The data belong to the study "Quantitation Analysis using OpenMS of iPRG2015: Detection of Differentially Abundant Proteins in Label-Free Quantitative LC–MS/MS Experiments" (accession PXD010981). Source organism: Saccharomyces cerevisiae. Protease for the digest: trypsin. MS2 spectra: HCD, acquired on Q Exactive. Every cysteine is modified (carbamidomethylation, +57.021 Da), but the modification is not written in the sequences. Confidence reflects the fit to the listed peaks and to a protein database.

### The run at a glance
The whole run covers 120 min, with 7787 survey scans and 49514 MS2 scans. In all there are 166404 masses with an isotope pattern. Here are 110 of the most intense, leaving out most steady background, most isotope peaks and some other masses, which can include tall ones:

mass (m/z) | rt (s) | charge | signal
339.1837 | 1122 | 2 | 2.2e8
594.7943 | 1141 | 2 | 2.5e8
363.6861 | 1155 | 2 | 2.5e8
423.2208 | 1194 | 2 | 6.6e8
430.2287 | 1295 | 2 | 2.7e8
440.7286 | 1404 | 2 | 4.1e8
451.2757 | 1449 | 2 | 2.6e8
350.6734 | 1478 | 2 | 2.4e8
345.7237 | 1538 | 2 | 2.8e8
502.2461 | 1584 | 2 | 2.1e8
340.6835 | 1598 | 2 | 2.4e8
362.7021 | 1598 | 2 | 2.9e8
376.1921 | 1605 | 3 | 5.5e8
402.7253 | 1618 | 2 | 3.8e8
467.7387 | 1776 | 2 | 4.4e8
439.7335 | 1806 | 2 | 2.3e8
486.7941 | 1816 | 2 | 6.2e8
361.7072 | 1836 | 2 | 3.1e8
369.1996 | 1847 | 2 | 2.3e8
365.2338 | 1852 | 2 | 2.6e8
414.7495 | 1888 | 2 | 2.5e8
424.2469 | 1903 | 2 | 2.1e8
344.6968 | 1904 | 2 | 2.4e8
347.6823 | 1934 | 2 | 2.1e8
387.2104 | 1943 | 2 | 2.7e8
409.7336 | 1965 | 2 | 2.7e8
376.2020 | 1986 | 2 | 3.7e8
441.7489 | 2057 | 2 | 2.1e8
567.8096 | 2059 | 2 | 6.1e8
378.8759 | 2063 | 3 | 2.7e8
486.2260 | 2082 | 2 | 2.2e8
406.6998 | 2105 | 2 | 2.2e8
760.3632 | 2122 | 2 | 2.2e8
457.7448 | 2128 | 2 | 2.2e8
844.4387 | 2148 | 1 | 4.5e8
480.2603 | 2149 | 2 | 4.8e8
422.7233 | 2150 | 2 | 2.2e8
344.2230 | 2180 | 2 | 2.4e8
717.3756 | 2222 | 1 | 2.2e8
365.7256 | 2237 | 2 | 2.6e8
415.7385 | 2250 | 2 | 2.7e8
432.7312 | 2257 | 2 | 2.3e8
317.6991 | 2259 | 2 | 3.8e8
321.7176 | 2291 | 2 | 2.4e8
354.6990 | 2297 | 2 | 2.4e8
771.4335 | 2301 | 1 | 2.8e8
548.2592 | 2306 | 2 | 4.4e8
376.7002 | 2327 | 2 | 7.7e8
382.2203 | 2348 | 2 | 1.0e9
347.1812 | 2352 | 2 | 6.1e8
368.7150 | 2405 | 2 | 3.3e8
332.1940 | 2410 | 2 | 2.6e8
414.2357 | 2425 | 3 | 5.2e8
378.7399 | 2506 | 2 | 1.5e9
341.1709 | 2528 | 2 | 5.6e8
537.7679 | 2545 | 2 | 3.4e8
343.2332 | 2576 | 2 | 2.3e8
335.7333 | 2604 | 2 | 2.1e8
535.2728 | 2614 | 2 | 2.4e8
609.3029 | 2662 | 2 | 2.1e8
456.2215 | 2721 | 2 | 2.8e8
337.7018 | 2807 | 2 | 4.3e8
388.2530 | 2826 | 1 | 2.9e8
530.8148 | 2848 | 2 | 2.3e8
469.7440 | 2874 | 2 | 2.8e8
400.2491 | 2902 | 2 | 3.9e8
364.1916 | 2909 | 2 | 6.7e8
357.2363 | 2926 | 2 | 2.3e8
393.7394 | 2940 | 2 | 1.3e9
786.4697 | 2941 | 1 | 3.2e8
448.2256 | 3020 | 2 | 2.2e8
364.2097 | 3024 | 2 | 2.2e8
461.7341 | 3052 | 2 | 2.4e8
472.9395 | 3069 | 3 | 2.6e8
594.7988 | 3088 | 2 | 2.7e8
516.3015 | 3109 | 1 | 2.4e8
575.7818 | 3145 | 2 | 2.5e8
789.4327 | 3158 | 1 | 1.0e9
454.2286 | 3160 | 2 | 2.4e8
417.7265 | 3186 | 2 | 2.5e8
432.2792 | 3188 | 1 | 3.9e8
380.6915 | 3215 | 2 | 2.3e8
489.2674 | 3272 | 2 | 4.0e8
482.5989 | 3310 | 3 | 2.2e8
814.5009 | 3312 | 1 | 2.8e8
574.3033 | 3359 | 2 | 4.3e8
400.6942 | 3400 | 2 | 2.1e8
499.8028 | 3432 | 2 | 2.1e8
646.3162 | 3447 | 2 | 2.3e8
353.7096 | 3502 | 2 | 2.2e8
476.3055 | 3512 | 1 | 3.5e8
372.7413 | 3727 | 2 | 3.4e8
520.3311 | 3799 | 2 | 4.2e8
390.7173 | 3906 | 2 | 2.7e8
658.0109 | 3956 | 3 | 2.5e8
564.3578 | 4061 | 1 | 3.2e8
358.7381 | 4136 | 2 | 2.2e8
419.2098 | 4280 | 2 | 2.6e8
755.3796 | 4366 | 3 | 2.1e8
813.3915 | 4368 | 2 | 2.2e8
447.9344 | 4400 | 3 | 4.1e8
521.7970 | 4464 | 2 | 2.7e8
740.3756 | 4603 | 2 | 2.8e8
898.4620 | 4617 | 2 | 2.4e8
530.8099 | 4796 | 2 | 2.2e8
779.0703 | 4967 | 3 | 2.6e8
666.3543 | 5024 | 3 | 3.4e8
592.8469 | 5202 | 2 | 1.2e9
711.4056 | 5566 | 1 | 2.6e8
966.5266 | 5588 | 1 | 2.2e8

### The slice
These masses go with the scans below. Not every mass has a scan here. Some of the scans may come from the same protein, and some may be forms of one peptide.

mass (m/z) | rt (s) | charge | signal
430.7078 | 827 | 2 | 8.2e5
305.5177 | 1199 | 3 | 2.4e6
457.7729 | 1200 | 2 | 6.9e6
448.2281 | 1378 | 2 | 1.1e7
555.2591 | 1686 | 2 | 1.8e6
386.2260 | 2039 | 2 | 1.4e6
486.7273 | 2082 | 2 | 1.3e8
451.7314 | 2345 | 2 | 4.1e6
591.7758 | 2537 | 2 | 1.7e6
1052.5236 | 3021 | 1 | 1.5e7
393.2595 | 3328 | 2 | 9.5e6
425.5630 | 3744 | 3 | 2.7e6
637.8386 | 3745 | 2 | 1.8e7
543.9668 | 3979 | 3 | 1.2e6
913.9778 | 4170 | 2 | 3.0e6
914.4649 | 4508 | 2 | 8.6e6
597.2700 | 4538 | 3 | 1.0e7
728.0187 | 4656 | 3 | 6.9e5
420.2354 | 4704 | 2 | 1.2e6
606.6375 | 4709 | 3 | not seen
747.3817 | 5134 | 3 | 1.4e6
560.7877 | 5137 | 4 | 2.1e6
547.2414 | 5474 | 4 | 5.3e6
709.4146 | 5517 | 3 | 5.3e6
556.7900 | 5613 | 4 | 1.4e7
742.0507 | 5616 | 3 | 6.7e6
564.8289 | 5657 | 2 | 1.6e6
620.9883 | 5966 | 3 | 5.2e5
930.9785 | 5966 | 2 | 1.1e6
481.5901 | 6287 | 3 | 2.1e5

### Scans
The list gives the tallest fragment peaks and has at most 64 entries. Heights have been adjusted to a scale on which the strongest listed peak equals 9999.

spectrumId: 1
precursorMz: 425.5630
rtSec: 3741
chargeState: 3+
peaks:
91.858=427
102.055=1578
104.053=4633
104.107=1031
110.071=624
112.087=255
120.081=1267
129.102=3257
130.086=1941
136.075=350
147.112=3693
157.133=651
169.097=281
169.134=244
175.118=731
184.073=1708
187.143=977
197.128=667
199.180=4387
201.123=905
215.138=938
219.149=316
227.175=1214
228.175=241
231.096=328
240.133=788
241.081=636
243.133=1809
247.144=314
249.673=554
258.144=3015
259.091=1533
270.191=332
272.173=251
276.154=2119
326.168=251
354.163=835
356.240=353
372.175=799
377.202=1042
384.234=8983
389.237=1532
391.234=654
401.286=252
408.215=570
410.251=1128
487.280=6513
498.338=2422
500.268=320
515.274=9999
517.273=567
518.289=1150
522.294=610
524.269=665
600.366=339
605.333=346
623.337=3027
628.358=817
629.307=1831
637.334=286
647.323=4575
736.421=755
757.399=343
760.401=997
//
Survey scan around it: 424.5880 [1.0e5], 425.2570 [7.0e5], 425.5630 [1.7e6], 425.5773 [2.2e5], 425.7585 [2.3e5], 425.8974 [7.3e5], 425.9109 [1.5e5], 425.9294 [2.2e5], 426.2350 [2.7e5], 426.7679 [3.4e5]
Interpretation: RINMIEELEK
Chance of being right: 99%
Close rivals: none close
Source protein: Lysine--tRNA ligase, cytoplasmic (KRS1, P15180)
Explained peaks:
515.274 → b4
384.234 → b3
487.280 → a4
104.053 → immonium M
647.323 → y5
147.112 → y1
129.102 → y1-H2O
258.144 → b4++
276.154 → y2
130.086 → y1-NH3
629.307 → y5-H2O
243.133 → int(IE)
102.055 → immonium E
259.091 → int(EE)
389.237 → y3
760.401 → y6
215.138 → int(IE-CO)
354.163 → int(IEE-H2O)
628.358 → b5
372.175 → int(IEE)
241.081 → int(EE-H2O)
356.240 → a3
757.399 → b6
600.366 → a5
270.191 → b2
231.096 → int(EE-CO)
500.268 → b8++
112.087 → immonium R-NH3
Probably co-isolated: LLVFTEK (2+), giving b2 227.175, y3 377.202, y4 524.269, y5 623.337, y6 736.421

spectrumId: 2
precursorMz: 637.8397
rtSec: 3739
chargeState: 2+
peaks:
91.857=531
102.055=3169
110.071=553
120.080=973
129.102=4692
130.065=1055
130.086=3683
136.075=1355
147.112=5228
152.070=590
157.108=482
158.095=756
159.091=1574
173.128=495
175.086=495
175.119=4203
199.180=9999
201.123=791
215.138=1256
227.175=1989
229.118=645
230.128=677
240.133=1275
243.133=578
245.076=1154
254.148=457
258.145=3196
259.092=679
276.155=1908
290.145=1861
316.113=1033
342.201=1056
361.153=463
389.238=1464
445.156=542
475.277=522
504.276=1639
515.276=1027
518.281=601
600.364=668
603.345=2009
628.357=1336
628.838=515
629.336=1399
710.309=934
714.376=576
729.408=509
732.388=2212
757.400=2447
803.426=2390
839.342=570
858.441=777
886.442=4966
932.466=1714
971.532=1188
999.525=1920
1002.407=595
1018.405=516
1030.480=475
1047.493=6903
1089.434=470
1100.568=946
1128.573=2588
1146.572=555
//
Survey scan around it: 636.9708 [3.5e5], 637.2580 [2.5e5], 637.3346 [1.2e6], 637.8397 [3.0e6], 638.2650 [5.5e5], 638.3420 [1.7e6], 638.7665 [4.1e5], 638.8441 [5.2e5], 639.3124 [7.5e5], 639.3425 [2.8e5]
The same neutral mass as scan 1, at another charge and at about the same time. The peaks in common include scan 1's b4, b5, b6, y1, y2 and y3.
Interpretation: RINMIEELEK
Chance of being right: 99%
Close rivals: none close
Source protein: Lysine--tRNA ligase, cytoplasmic (KRS1, P15180)
Explained peaks:
147.112 → y1
886.442 → b7
129.102 → y1-H2O
130.086 → y1-NH3
258.145 → y2-H2O
102.055 → immonium E
1128.573 → b9
757.400 → b6
999.525 → b8
276.155 → y2
389.238 → y3
628.357 → b5
971.532 → a8
515.276 → b4
1100.568 → y9-H2O
600.364 → a5
518.281 → y4
628.838 → prec-H2O++
729.408 → a6

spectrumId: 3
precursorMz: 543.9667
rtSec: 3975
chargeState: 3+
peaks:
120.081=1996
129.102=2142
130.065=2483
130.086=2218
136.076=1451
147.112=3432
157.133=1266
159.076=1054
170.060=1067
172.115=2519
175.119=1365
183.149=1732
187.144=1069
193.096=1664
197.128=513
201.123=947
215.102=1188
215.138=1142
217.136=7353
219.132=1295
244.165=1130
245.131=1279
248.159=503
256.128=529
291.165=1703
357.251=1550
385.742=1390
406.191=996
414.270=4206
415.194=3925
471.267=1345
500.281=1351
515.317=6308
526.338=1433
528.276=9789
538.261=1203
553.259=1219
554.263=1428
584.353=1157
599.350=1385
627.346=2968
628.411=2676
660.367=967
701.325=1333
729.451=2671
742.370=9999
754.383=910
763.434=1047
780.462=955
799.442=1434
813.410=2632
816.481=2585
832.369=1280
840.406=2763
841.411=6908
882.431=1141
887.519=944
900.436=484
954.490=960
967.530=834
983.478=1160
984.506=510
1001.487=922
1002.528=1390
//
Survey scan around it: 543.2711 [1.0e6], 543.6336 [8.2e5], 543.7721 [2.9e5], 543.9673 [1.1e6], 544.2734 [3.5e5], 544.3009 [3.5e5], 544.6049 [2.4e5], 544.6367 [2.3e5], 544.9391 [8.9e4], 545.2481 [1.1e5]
Interpretation: REELVDASTLTGPIK isolated at M+1
Chance of being right: 99%
Close rivals: none close
Source protein: Protein SDA1 (SDA1, P53313)
Explained peaks:
742.370 → b6
528.276 → b4
515.317 → y5
414.270 → y4
415.194 → b3
147.112 → y1
627.346 → b5
729.451 → y7
813.410 → b7
816.481 → y8
130.086 → y1-NH3
129.102 → y1-H2O
357.251 → y3
599.350 → a5
500.281 → a4
215.102 → int(VD)
983.478 → b9-H2O
215.138 → int(TL)
882.431 → b8-H2O
187.144 → int(TL-CO)
159.076 → int(AS)
887.519 → y9
1001.487 → b9
256.128 → b4-NH3++
197.128 → int(TL-H2O)
900.436 → b8

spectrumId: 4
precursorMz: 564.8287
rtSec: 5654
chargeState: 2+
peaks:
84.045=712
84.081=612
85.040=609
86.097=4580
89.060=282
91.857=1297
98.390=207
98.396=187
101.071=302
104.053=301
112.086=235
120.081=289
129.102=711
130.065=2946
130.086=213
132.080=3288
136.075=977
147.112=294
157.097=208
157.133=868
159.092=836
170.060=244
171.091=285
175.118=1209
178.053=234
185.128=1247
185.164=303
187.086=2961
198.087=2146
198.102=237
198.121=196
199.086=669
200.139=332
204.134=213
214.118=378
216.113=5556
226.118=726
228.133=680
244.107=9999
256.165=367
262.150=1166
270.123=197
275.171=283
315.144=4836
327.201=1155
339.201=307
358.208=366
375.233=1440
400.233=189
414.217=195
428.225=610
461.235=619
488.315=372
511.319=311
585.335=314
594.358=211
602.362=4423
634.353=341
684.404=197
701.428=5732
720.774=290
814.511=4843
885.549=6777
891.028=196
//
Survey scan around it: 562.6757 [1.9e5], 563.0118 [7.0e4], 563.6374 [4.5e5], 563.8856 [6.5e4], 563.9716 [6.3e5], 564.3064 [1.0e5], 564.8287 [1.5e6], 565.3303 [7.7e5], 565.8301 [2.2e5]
Interpretation: GWALVNIISR
Chance of being right: 99%
Close rivals: none close
Source protein: ER membrane protein complex subunit 2 (EMC2, P47133)
Explained peaks:
244.107 → b2
885.549 → y8
701.428 → y6
216.113 → a2
814.511 → y7
315.144 → b3
86.097 → immonium L/I
602.362 → y5
375.233 → y3
185.128 → int(AL)
175.118 → y1
262.150 → y2
327.201 → int(LVN)
157.133 → int(AL-CO)
159.092 → immonium W
228.133 → int(NI)
428.225 → b4
214.118 → int(VN)
488.315 → y4
358.208 → y3-NH3
200.139 → int(NI-CO)
585.335 → y5-NH3
112.086 → immonium R-NH3
684.404 → y6-NH3
400.233 → a4

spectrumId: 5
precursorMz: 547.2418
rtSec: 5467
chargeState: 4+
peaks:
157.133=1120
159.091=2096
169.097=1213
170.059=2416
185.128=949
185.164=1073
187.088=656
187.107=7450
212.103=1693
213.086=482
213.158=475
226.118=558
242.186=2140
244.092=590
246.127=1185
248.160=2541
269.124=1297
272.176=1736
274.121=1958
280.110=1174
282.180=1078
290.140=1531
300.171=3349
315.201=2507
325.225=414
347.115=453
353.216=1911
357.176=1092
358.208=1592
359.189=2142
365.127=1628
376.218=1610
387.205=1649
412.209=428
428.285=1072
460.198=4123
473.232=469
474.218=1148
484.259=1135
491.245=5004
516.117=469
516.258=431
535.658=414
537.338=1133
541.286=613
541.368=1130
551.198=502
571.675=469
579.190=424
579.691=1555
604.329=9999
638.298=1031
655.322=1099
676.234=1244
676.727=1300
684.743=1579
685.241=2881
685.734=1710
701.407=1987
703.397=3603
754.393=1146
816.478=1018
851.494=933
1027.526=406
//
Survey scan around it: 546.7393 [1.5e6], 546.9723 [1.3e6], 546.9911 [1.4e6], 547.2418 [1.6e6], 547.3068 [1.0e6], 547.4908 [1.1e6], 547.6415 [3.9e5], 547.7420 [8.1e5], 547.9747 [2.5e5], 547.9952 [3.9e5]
Interpretation: none found

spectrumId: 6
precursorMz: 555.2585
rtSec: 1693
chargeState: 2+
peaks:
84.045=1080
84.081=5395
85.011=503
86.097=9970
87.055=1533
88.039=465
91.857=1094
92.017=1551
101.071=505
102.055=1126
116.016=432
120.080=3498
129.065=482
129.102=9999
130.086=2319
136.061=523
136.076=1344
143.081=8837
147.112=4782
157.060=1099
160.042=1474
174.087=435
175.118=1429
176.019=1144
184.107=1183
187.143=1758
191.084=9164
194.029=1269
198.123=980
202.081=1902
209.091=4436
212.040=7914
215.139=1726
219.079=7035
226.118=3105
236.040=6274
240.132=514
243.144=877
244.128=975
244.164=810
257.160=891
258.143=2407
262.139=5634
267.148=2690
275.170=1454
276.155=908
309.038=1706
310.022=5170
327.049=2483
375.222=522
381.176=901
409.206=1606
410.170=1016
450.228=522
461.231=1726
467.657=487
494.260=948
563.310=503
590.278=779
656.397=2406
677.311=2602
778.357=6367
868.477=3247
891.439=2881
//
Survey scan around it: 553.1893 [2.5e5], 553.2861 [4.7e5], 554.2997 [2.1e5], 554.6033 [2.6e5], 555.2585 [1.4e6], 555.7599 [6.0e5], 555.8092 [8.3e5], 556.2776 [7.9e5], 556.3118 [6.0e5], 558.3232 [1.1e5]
Interpretation: SMITSEGEQK
Chance of being right: 99%
Close rivals: none close
Source protein: Nucleoporin NUP60 (NUP60, P39705)
Explained peaks:
129.102 → y1-H2O
86.097 → immonium L/I
191.084 → a2
219.079 → b2
778.357 → y7
84.081 → immonium K-NH3
147.112 → y1
891.439 → y8
677.311 → y6
258.143 → y2-NH3
130.086 → y1-NH3
461.231 → y4
275.170 → y2
102.055 → immonium E
84.045 → immonium E-H2O
257.160 → y2-H2O
590.278 → y5
101.071 → immonium Q

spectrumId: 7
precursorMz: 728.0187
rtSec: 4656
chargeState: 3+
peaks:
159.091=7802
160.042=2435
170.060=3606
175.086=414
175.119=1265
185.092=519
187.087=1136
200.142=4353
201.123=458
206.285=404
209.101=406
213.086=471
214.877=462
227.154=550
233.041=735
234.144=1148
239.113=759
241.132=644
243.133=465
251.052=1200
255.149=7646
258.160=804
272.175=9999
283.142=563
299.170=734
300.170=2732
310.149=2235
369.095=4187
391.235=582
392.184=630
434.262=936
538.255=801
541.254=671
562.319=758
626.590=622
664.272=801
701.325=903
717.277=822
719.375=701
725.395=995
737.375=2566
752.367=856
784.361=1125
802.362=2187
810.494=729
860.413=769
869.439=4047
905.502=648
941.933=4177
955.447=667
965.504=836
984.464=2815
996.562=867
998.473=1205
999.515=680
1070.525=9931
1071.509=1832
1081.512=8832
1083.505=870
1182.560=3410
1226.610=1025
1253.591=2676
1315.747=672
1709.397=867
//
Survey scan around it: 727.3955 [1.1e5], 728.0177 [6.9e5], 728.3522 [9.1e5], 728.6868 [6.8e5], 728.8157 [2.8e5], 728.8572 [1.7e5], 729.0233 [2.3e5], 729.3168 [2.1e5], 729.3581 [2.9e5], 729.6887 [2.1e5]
Interpretation: WLYDITHATPDGSYQSLSK
Chance of being right: 99%
Close rivals: none close
Source protein: 1,4-alpha-glucan-branching enzyme (GLC3, P32775)
Explained peaks:
272.175 → a2
1081.512 → y10
159.091 → immonium W
941.933 → y17++
869.439 → y8
1182.560 → y11
984.464 → y9
300.170 → b2
1253.591 → y12
310.149 → int(THA)
998.473 → y18++
234.144 → y2
725.395 → y6
434.262 → y4
1083.505 → b9-H2O
860.413 → y16++
239.113 → int(TH)
562.319 → y5
541.254 → y10++
185.092 → int(PD-CO)
213.086 → int(PD)
201.123 → int(SL)
209.101 → int(HA)

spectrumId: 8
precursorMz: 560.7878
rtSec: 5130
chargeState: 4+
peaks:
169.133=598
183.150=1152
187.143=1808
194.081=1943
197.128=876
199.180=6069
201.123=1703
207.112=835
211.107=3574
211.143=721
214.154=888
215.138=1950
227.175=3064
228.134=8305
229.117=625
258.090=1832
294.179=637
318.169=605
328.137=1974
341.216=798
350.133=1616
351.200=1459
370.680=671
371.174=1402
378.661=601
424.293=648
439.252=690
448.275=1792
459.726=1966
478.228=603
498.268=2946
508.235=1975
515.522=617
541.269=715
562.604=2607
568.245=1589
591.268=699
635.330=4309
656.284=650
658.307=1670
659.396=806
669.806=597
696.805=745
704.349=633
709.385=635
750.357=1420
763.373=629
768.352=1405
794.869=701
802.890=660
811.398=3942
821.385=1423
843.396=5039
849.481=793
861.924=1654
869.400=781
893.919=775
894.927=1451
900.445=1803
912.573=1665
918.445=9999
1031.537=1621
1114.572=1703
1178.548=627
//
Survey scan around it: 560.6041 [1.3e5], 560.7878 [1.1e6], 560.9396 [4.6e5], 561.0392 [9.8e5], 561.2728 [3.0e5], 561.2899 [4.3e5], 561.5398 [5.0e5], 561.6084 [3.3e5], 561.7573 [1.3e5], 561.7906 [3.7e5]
Interpretation: VQLLTPCLHM[Oxidation]LPADHFGFK
Chance of being right: 98%
Close rivals: none close
Source protein: Lysine--tRNA ligase, cytoplasmic (KRS1, P15180)
Explained peaks:
918.445 → y8
228.134 → b2
199.180 → int(LL-CO)
843.396 → y14++
635.330 → y5
811.398 → y14-CH4SO++
211.107 → b2-NH3
227.175 → int(LL)
498.268 → y4
562.604 → y14+++
508.235 → int(PCLH)
459.726 → y8++
215.138 → int(LT)
258.090 → int(PC)
187.143 → int(LT-CO)
900.445 → y8-H2O
658.307 → y11++
861.924 → y15-CH4SO++
1031.537 → y9
568.245 → int(PADHF)
351.200 → y3
821.385 → y7
750.357 → y6
768.352 → int(PCLHM[Oxidation]L)
371.174 → int(PCL)
183.150 → int(LP-CO)
197.128 → int(LT-H2O)
341.216 → b3
893.919 → y15++
211.143 → int(LP)
794.869 → y13++
294.179 → y2
1178.548 → y10
318.169 → y5++

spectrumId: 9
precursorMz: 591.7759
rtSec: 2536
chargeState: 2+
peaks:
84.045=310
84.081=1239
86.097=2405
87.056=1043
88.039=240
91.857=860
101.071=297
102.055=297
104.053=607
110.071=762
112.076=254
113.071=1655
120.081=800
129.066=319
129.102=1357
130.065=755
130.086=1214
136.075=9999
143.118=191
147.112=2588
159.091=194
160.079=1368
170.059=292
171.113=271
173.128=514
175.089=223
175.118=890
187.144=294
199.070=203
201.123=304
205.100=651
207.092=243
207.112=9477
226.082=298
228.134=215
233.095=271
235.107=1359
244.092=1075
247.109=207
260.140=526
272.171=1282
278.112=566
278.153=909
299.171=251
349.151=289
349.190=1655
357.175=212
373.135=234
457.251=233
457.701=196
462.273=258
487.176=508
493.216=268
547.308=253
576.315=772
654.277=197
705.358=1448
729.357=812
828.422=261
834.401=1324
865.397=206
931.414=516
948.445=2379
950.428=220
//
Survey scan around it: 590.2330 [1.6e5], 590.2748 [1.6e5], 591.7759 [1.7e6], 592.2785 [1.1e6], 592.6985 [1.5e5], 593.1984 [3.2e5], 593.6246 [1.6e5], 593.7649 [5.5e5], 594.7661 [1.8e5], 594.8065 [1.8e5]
Interpretation: AYNEENIAMK
Chance of being right: 99%
Close rivals: none close
Source protein: Chromatin modification-related protein EAF3 (EAF3, Q12432)
Explained peaks:
136.075 → immonium Y
207.112 → a2
147.112 → y1
86.097 → immonium L/I
948.445 → y8
349.190 → y3
705.358 → y6
235.107 → b2
129.102 → y1-H2O
834.401 → y7
84.081 → immonium K-NH3
130.086 → y1-NH3
244.092 → int(NE)
87.056 → immonium N
278.153 → y2
576.315 → y5
104.053 → immonium M
278.112 → int(YN)
260.140 → y2-H2O
931.414 → y8-NH3
487.176 → int(NEEN)
84.045 → immonium E-H2O
226.082 → int(NE-H2O)
102.055 → immonium E
349.151 → b3
462.273 → y4
299.171 → int(NIA)
373.135 → int(NEE)
228.134 → int(NI)
357.175 → int(ENI)

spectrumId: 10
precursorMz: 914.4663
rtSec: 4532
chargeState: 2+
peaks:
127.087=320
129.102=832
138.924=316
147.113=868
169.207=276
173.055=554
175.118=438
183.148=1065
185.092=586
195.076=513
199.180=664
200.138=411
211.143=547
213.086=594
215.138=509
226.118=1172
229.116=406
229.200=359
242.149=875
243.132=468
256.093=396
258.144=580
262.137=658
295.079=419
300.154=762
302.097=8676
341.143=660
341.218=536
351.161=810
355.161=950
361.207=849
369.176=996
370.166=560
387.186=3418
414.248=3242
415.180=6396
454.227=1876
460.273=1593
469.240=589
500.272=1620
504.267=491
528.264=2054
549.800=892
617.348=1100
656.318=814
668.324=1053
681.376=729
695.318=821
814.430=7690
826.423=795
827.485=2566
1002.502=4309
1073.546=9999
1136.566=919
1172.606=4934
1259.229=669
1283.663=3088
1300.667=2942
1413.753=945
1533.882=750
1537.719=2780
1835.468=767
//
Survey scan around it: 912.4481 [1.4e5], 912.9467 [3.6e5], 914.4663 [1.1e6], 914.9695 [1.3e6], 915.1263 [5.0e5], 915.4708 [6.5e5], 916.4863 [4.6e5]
Interpretation: N[Deamidated]GEIIQVASTPQEVVDK
Chance of being right: 98%
Close rivals: none close
Source protein: LOG family protein YJL055W (YJL055W, P47044)
Explained peaks:
1073.546 → y10
302.097 → b3
814.430 → y7
415.180 → b4
1172.606 → y11
1002.502 → y9
387.186 → a4
1283.663 → y12-NH3
1300.667 → y12
528.264 → b5
454.227 → int(PQEV)
500.272 → a5
460.273 → y4
226.118 → int(PQ)
668.324 → int(PQEVVD)
355.161 → int(PQE)
1413.753 → y13
242.149 → int(IQ)
147.113 → y1
361.207 → y3
129.102 → y1-H2O
656.318 → b6
826.423 → b8
300.154 → int(GEI)
262.137 → y2
258.144 → int(VAS)
173.055 → b2
341.218 → int(IQV)
215.138 → int(EI-CO)
243.132 → int(EI)
229.116 → int(EV)

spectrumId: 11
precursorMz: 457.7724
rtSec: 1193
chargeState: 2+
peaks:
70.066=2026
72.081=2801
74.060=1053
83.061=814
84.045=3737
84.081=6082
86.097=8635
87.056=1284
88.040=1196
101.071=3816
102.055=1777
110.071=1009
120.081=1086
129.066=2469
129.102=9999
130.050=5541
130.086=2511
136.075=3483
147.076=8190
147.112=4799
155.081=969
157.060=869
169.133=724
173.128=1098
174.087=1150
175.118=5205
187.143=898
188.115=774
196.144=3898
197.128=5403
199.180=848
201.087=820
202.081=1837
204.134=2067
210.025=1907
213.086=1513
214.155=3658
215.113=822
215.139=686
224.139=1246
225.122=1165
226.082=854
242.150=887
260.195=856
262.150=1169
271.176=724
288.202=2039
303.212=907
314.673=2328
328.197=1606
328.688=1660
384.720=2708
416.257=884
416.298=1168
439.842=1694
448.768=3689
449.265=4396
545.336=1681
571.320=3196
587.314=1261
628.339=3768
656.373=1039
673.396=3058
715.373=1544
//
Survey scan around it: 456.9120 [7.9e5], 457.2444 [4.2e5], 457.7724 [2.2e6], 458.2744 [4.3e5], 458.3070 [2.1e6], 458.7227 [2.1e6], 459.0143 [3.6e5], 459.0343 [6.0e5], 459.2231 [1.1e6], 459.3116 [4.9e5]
Interpretation: QIQELRK
Chance of being right: 98%
Close rivals: none close
Source protein: Lysine--tRNA ligase, cytoplasmic (KRS1, P15180)
Explained peaks:
129.102 → y1-H2O
86.097 → immonium L/I
84.081 → immonium K-NH3
147.112 → y1
449.265 → prec-NH3++
101.071 → a1
84.045 → immonium E-H2O
448.768 → prec-H2O++
214.155 → a2
673.396 → y5
384.720 → b6++
130.086 → y1-NH3
102.055 → immonium E
545.336 → y4
328.688 → y5-NH3++
328.197 → y5-H2O++
224.139 → b2-H2O
416.298 → y3
225.122 → b2-NH3
656.373 → y5-NH3
303.212 → y2
242.150 → b2

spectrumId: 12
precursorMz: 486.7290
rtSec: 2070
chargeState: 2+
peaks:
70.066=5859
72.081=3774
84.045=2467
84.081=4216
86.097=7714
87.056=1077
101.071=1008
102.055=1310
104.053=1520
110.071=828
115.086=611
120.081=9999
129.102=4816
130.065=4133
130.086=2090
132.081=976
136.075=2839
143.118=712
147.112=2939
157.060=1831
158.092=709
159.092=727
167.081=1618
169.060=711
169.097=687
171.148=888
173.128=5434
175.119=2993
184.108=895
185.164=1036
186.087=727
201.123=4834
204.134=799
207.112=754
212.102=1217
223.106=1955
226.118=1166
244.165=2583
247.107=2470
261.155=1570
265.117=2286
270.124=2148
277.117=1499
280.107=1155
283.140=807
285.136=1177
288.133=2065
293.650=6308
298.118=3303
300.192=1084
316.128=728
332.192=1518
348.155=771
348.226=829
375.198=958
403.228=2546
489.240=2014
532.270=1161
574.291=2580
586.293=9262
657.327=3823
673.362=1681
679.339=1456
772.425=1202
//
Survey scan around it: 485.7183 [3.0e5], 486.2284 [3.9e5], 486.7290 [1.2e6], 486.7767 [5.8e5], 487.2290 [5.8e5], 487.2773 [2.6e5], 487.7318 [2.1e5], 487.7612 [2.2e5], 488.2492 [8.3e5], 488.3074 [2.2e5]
Interpretation: EWAPNAER
Chance of being right: 99%
Close rivals: none close
Source protein: 1,4-alpha-glucan-branching enzyme (GLC3, P32775)
Explained peaks:
586.293 → y5
293.650 → y5++
70.066 → immonium P
657.327 → y6
298.118 → b2-H2O
175.119 → y1
84.045 → immonium E-H2O
288.133 → a2
489.240 → y4
102.055 → a1
285.136 → y5-NH3++
87.056 → immonium N
375.198 → y3
283.140 → int(APN)
316.128 → b2
159.092 → immonium W
158.092 → y1-NH3

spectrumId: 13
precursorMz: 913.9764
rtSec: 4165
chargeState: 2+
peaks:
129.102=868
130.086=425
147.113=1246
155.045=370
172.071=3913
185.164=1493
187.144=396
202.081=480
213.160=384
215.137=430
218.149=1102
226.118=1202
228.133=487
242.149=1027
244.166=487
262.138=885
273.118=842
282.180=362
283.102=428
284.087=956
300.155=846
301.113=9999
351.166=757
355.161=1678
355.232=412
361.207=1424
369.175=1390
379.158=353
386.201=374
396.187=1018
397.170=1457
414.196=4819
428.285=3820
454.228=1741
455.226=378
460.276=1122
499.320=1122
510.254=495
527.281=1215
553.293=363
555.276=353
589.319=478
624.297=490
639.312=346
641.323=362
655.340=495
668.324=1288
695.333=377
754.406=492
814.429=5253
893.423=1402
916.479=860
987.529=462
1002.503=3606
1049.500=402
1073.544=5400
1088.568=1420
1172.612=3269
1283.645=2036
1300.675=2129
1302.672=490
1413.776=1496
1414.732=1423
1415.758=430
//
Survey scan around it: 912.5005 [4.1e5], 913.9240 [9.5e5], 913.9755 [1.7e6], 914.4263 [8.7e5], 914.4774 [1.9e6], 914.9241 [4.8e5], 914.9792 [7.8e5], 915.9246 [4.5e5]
Against scan 10, the neutral mass is about 0.98 Da lighter. Shared peaks include that scan's y2, y3, y4, y7, y9, y10, y11 and y12. Moved by the same mass: that scan's b2 to 172.071, b3 to 301.113, b4 to 414.196, b5 to 527.281, b6 to 655.340.
Interpretation: NGEIIQVASTPQEVVDK
Chance of being right: 99%
Close rivals: none close
Source protein: LOG family protein YJL055W (YJL055W, P47044)
Explained peaks:
301.113 → b3
1073.544 → y10
814.429 → y7
414.196 → b4
172.071 → b2
1002.503 → y9
1172.612 → y11
1300.675 → y12
1283.645 → y12-NH3
454.228 → int(PQEV)
355.161 → int(PQE)
397.170 → b4-NH3
361.207 → y3
668.324 → int(PQEVVD)
147.113 → y1
527.281 → b5
226.118 → int(PQ)
460.276 → y4
242.149 → int(IQ)
396.187 → b4-H2O
284.087 → b3-NH3
262.138 → y2
129.102 → y1-H2O
300.155 → int(GEI)
273.118 → a3
655.340 → b6
510.254 → b5-NH3
754.406 → b7
228.133 → int(QV)
589.319 → y5
283.102 → b3-H2O
130.086 → y1-NH3
355.232 → int(IIQ)
386.201 → a4
155.045 → b2-NH3
553.293 → int(PQEVV)

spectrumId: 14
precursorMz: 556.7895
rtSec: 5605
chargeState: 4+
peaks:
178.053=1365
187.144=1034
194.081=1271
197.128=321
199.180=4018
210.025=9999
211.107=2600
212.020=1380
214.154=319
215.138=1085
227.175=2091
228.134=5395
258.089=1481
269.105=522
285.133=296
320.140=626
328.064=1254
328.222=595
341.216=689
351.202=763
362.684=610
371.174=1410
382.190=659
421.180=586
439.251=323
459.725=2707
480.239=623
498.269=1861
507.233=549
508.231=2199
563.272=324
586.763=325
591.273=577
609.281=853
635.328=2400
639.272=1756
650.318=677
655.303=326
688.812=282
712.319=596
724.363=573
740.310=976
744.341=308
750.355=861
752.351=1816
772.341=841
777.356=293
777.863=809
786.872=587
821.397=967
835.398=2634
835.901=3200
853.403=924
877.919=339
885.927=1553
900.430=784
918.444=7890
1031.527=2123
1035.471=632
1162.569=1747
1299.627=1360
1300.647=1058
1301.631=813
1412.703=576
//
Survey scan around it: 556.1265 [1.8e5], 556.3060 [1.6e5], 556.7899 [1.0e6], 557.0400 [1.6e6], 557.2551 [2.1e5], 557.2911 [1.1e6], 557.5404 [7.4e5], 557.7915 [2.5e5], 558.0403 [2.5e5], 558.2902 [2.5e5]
Compared with scan 8, the neutral mass is about 15.99 Da lighter. Shared peaks include scan 8's y3, y4, y5, y6, y7, y8, y8++ and y9. Moved by the same mass, divided by the ion's charge: that scan's y10 to 1162.569, y11++ to 650.318, y13++ to 786.872, y14++ to 835.398, y15++ to 885.927.
Interpretation: VQLLTPCLHMLPADHFGFK
Chance of being right: 99%
Close rivals: none close
Source protein: Lysine--tRNA ligase, cytoplasmic (KRS1, P15180)
Explained peaks:
918.444 → y8
228.134 → b2
199.180 → int(LL-CO)
835.901 → y14++ M+1
459.725 → y8++
835.398 → y14++
211.107 → b2-NH3
635.328 → y5
508.231 → int(PCLH)
1031.527 → y9
227.175 → int(LL)
498.269 → y4
752.351 → int(PCLHML)
639.272 → int(PCLHM)
1162.569 → y10
885.927 → y15++
258.089 → int(PC)
371.174 → int(PCL)
1299.627 → y11
215.138 → int(LT)
187.144 → int(LT-CO)
821.397 → y7
750.355 → y6
777.863 → y13-H2O++
900.430 → y8-H2O
351.202 → y3
341.216 → b3
650.318 → y11++
382.190 → int(LHM)
328.222 → int(LLT)
786.872 → y13++
421.180 → int(PADH)
1412.703 → y12
269.105 → int(HM)
197.128 → int(LT-H2O)
285.133 → int(HF)

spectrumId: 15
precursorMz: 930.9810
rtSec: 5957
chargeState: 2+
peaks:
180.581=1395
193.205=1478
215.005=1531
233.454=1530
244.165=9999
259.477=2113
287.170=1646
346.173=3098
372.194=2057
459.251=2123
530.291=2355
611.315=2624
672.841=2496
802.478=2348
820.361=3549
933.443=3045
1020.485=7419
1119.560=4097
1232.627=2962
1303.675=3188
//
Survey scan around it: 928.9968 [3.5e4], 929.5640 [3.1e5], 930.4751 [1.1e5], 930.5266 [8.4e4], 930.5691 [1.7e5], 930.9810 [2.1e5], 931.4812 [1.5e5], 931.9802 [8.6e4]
Interpretation: ISNTAAALVSLLDENDSK
Chance of being right: 90%
Close rivals: none close
Source protein: Nucleoporin NUP60 (NUP60, P39705)
Explained peaks:
1020.485 → y9
1119.560 → y10
820.361 → y7
1303.675 → y12
933.443 → y8
1232.627 → y11
611.315 → b7-H2O
287.170 → a3

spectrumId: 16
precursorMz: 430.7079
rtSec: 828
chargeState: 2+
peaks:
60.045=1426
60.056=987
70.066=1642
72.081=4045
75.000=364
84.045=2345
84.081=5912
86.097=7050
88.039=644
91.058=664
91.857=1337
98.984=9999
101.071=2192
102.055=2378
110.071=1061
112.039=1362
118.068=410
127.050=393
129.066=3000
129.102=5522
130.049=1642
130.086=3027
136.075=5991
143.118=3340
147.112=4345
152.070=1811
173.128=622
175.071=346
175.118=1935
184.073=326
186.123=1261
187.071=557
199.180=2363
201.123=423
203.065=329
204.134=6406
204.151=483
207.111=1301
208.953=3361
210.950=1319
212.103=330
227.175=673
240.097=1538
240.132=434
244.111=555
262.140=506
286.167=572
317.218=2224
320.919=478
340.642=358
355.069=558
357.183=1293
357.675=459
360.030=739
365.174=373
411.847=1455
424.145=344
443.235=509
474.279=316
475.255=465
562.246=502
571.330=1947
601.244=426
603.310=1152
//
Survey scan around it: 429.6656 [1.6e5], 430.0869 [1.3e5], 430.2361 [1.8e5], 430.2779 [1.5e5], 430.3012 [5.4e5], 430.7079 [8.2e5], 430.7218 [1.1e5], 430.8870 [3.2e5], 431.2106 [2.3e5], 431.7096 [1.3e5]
Interpretation: [Acetyl]-SQQDNVK
Chance of being right: 95%
Close rivals: none close
Source protein: Lysine--tRNA ligase, cytoplasmic (KRS1, P15180)
Explained peaks:
84.081 → immonium K-NH3
129.102 → y1-H2O
147.112 → y1
72.081 → immonium V
130.086 → y1-NH3
102.055 → a1
84.045 → immonium Q-NH3
101.071 → immonium Q
130.049 → b1
240.097 → b2-H2O
60.045 → immonium S
357.183 → y6-H2O++
603.310 → y5
88.039 → immonium D
475.255 → y4
357.675 → y6-NH3++

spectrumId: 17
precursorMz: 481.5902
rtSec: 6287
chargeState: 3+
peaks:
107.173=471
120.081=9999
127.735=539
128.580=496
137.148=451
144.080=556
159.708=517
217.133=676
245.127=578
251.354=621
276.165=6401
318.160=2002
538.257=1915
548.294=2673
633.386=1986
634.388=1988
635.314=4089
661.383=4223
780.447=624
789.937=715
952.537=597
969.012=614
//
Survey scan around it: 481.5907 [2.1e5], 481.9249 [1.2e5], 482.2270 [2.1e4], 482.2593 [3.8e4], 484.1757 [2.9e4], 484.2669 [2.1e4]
Interpretation: RFPFLFPFDTR
Chance of being right: 99%
Close rivals: none close
Source protein: Ubiquitin fusion degradation protein 4 (UFD4, P33202)
Explained peaks:
120.081 → immonium F
276.165 → y2
661.383 → b5
635.314 → y5
548.294 → b4
318.160 → y5++
633.386 → a5
538.257 → y4
217.133 → int(FP-CO)
245.127 → int(FP)
144.080 → b2-NH3++

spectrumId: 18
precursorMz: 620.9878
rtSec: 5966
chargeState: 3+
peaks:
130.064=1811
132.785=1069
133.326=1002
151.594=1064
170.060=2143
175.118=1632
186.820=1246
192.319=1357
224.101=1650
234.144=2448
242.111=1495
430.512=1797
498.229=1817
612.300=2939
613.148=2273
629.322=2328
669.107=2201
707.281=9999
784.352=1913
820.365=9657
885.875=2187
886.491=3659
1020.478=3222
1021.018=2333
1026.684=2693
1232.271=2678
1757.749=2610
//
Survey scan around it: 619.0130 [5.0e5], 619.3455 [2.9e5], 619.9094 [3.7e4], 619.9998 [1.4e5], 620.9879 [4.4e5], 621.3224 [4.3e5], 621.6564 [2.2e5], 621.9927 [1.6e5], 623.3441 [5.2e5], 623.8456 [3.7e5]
Interpretation: ISNTAAALVSLLDENDSK
Chance of being right: 90%
Close rivals: none close
Source protein: Nucleoporin NUP60 (NUP60, P39705)
Explained peaks:
707.281 → y6
820.365 → y7
1020.478 → y9
612.300 → b7-NH3
234.144 → y2
629.322 → b7

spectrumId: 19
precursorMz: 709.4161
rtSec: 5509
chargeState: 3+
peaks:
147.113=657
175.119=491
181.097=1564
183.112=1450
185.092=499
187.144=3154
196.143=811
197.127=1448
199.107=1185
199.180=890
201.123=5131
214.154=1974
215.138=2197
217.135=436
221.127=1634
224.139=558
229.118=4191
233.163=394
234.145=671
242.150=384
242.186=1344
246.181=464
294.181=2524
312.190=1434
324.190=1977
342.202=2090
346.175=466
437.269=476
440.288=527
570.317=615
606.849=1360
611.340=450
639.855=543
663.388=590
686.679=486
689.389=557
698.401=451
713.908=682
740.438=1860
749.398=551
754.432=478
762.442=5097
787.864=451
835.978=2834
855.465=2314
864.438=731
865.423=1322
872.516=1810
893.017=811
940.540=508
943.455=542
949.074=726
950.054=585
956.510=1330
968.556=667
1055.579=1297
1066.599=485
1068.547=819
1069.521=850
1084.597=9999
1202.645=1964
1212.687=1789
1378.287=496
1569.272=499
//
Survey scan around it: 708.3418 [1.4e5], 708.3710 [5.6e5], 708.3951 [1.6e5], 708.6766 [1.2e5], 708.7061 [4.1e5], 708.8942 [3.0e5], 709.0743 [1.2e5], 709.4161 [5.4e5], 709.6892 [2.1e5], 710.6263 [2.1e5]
Interpretation: EVLLFPTLKPDVLREEVK isolated at M+1
Chance of being right: 99%
Close rivals: none close
Source protein: Lysine--tRNA ligase, cytoplasmic (KRS1, P15180)
Explained peaks:
1084.597 → y9
201.123 → a2
762.442 → y13++
229.118 → b2
187.144 → int(TL-CO)
835.978 → y14++
294.181 → int(PTL-H2O)
215.138 → int(TL)
342.202 → b3
324.190 → b3-H2O
872.516 → y7
1212.687 → y10
181.097 → int(PT-H2O)
197.127 → int(TL-H2O)
312.190 → int(PTL)
606.849 → y10++
242.186 → int(LK)
199.107 → int(PT)
949.074 → y16++
713.908 → y12++
147.113 → y1
663.388 → y11++
440.288 → int(PTLK)
940.540 → b16++
1066.599 → y9-H2O
437.269 → b4-H2O
346.175 → int(FPT)
246.181 → y2

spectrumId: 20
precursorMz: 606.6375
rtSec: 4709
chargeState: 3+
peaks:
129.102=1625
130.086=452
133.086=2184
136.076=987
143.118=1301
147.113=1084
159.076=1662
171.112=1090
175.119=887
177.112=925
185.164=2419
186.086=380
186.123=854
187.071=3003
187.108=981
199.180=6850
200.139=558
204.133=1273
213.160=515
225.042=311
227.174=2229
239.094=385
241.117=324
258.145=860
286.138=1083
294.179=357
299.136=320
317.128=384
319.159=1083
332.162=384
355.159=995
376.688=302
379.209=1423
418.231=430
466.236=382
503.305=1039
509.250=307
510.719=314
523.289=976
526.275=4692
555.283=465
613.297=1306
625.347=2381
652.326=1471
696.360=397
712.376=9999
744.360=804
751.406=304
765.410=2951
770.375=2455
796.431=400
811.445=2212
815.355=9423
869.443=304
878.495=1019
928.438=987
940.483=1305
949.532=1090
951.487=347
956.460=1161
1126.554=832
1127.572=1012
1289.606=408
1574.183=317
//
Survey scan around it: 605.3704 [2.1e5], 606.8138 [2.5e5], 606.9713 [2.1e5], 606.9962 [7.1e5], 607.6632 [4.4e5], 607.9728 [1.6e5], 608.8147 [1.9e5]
Interpretation: LVNAMYGICGALHGVDK
Chance of being right: 98%
Close rivals: none close
Source protein: Ubiquitin fusion degradation protein 4 (UFD4, P33202)
Explained peaks:
526.275 → y10-H2O++
770.375 → b15-NH3++
185.164 → a2
129.102 → y1-H2O
956.460 → y9
147.113 → y1
136.076 → immonium Y
1126.554 → y11
213.160 → b2
555.283 → y5
130.086 → y1-NH3
418.231 → y4
1289.606 → y12
796.431 → y8

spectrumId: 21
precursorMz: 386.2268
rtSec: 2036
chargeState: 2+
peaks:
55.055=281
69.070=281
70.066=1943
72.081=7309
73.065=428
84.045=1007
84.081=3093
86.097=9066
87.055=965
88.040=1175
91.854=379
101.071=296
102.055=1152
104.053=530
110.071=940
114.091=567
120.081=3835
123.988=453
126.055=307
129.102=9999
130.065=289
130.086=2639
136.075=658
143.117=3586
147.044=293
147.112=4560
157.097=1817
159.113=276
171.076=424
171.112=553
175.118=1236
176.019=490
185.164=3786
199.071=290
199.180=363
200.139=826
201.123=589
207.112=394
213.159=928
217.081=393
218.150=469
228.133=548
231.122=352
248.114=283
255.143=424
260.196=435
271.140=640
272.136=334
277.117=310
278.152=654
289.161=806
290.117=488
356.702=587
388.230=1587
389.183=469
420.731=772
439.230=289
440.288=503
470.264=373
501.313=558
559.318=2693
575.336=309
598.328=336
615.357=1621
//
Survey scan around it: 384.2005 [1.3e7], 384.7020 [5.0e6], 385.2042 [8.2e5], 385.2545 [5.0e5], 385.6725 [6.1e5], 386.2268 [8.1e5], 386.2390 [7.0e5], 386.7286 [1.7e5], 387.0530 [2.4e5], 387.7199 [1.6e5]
Interpretation: GVNLVNR
Chance of being right: 98%
Close rivals: none close
Source protein: Ubiquitin fusion degradation protein 4 (UFD4, P33202)
Explained peaks:
129.102 → a2
86.097 → immonium L/I
72.081 → immonium V
185.164 → int(LV-CO)
157.097 → b2
615.357 → y5
388.230 → y3
175.118 → y1
87.055 → immonium N
213.159 → int(LV)
200.139 → int(NL-CO)
289.161 → y2
271.140 → b3
501.313 → y4
228.133 → int(NL)
598.328 → y5-NH3
272.136 → y2-NH3

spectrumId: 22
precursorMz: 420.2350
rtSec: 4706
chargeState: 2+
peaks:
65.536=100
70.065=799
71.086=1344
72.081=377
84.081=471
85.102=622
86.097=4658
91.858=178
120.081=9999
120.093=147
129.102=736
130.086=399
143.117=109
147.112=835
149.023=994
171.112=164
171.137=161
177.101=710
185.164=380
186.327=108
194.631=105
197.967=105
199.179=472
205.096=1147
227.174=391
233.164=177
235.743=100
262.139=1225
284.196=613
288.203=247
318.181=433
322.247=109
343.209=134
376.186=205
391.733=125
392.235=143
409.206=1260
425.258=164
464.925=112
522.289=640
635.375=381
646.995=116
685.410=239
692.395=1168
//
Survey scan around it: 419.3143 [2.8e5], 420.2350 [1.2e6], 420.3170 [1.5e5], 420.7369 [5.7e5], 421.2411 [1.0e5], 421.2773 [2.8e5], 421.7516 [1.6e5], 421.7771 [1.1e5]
Interpretation: FGLLFDK
Chance of being right: 99%
Close rivals: none close
Source protein: Nucleolar protein 19 (NOP19, P53317)
Explained peaks:
120.081 → immonium F
86.097 → immonium L/I
409.206 → y3
262.139 → y2
692.395 → y6
205.096 → b2
147.112 → y1
129.102 → y1-H2O
177.101 → a2
522.289 → y4
284.196 → int(GLL)
199.179 → int(LL-CO)
84.081 → immonium K-NH3
318.181 → b3
130.086 → y1-NH3
227.174 → int(LL)
635.375 → y5
376.186 → int(LFD)
171.112 → int(GL)
143.117 → int(GL-CO)

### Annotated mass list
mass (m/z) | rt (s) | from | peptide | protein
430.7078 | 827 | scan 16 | [Acetyl]-SQQDNVK | KRS1
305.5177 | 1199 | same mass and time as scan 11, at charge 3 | QIQELRK | KRS1
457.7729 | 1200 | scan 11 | QIQELRK | KRS1
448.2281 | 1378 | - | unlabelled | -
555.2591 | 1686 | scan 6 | SMITSEGEQK | NUP60
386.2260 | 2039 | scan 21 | GVNLVNR | UFD4
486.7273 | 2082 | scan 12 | EWAPNAER | GLC3
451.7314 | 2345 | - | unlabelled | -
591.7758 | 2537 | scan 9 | AYNEENIAMK | EAF3
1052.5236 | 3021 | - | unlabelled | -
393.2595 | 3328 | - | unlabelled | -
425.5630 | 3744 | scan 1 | RINMIEELEK | KRS1
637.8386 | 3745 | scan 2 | RINMIEELEK | KRS1
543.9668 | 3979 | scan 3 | REELVDASTLTGPIK isolated at M+1 | SDA1
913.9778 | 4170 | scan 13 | NGEIIQVASTPQEVVDK | YJL055W
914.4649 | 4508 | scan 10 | N[Deamidated]GEIIQVASTPQEVVDK | YJL055W
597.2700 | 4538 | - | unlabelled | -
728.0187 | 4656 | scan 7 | WLYDITHATPDGSYQSLSK | GLC3
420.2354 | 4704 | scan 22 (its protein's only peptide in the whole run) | FGLLFDK | NOP19 (rests on one peptide)
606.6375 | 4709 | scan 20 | LVNAMYGICGALHGVDK | UFD4
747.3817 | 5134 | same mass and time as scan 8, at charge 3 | VQLLTPCLHM[Oxidation]LPADHFGFK | KRS1
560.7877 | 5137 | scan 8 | VQLLTPCLHM[Oxidation]LPADHFGFK | KRS1
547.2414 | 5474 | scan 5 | unlabelled | -
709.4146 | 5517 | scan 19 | EVLLFPTLKPDVLREEVK isolated at M+1 | KRS1
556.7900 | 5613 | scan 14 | VQLLTPCLHMLPADHFGFK | KRS1
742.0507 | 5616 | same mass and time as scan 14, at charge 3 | VQLLTPCLHMLPADHFGFK | KRS1
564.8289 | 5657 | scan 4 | GWALVNIISR | EMC2
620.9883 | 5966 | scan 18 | ISNTAAALVSLLDENDSK | NUP60
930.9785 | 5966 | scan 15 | ISNTAAALVSLLDENDSK | NUP60
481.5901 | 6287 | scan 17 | RFPFLFPFDTR | UFD4

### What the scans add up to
- Scans 1, 2, 8, 11, 14, 16 and 19: 5 peptides of Lysine--tRNA ligase, cytoplasmic (KRS1, P15180). These scans cover residues 2-8, 80-86, 206-224, 397-406 and 569-586 of its 591 residues.
- Scans 6, 15 and 18: 2 peptides of Nucleoporin NUP60 (NUP60, P39705). These scans cover residues 152-161 and 269-286 of its 539 residues.
- Scans 7 and 12: 2 peptides of 1,4-alpha-glucan-branching enzyme (GLC3, P32775). These scans cover residues 35-53 and 77-84 of its 704 residues.
- Scans 17, 20 and 21: 3 peptides of Ubiquitin fusion degradation protein 4 (UFD4, P33202). These scans cover residues 364-380, 692-698 and 1048-1058 of its 1483 residues.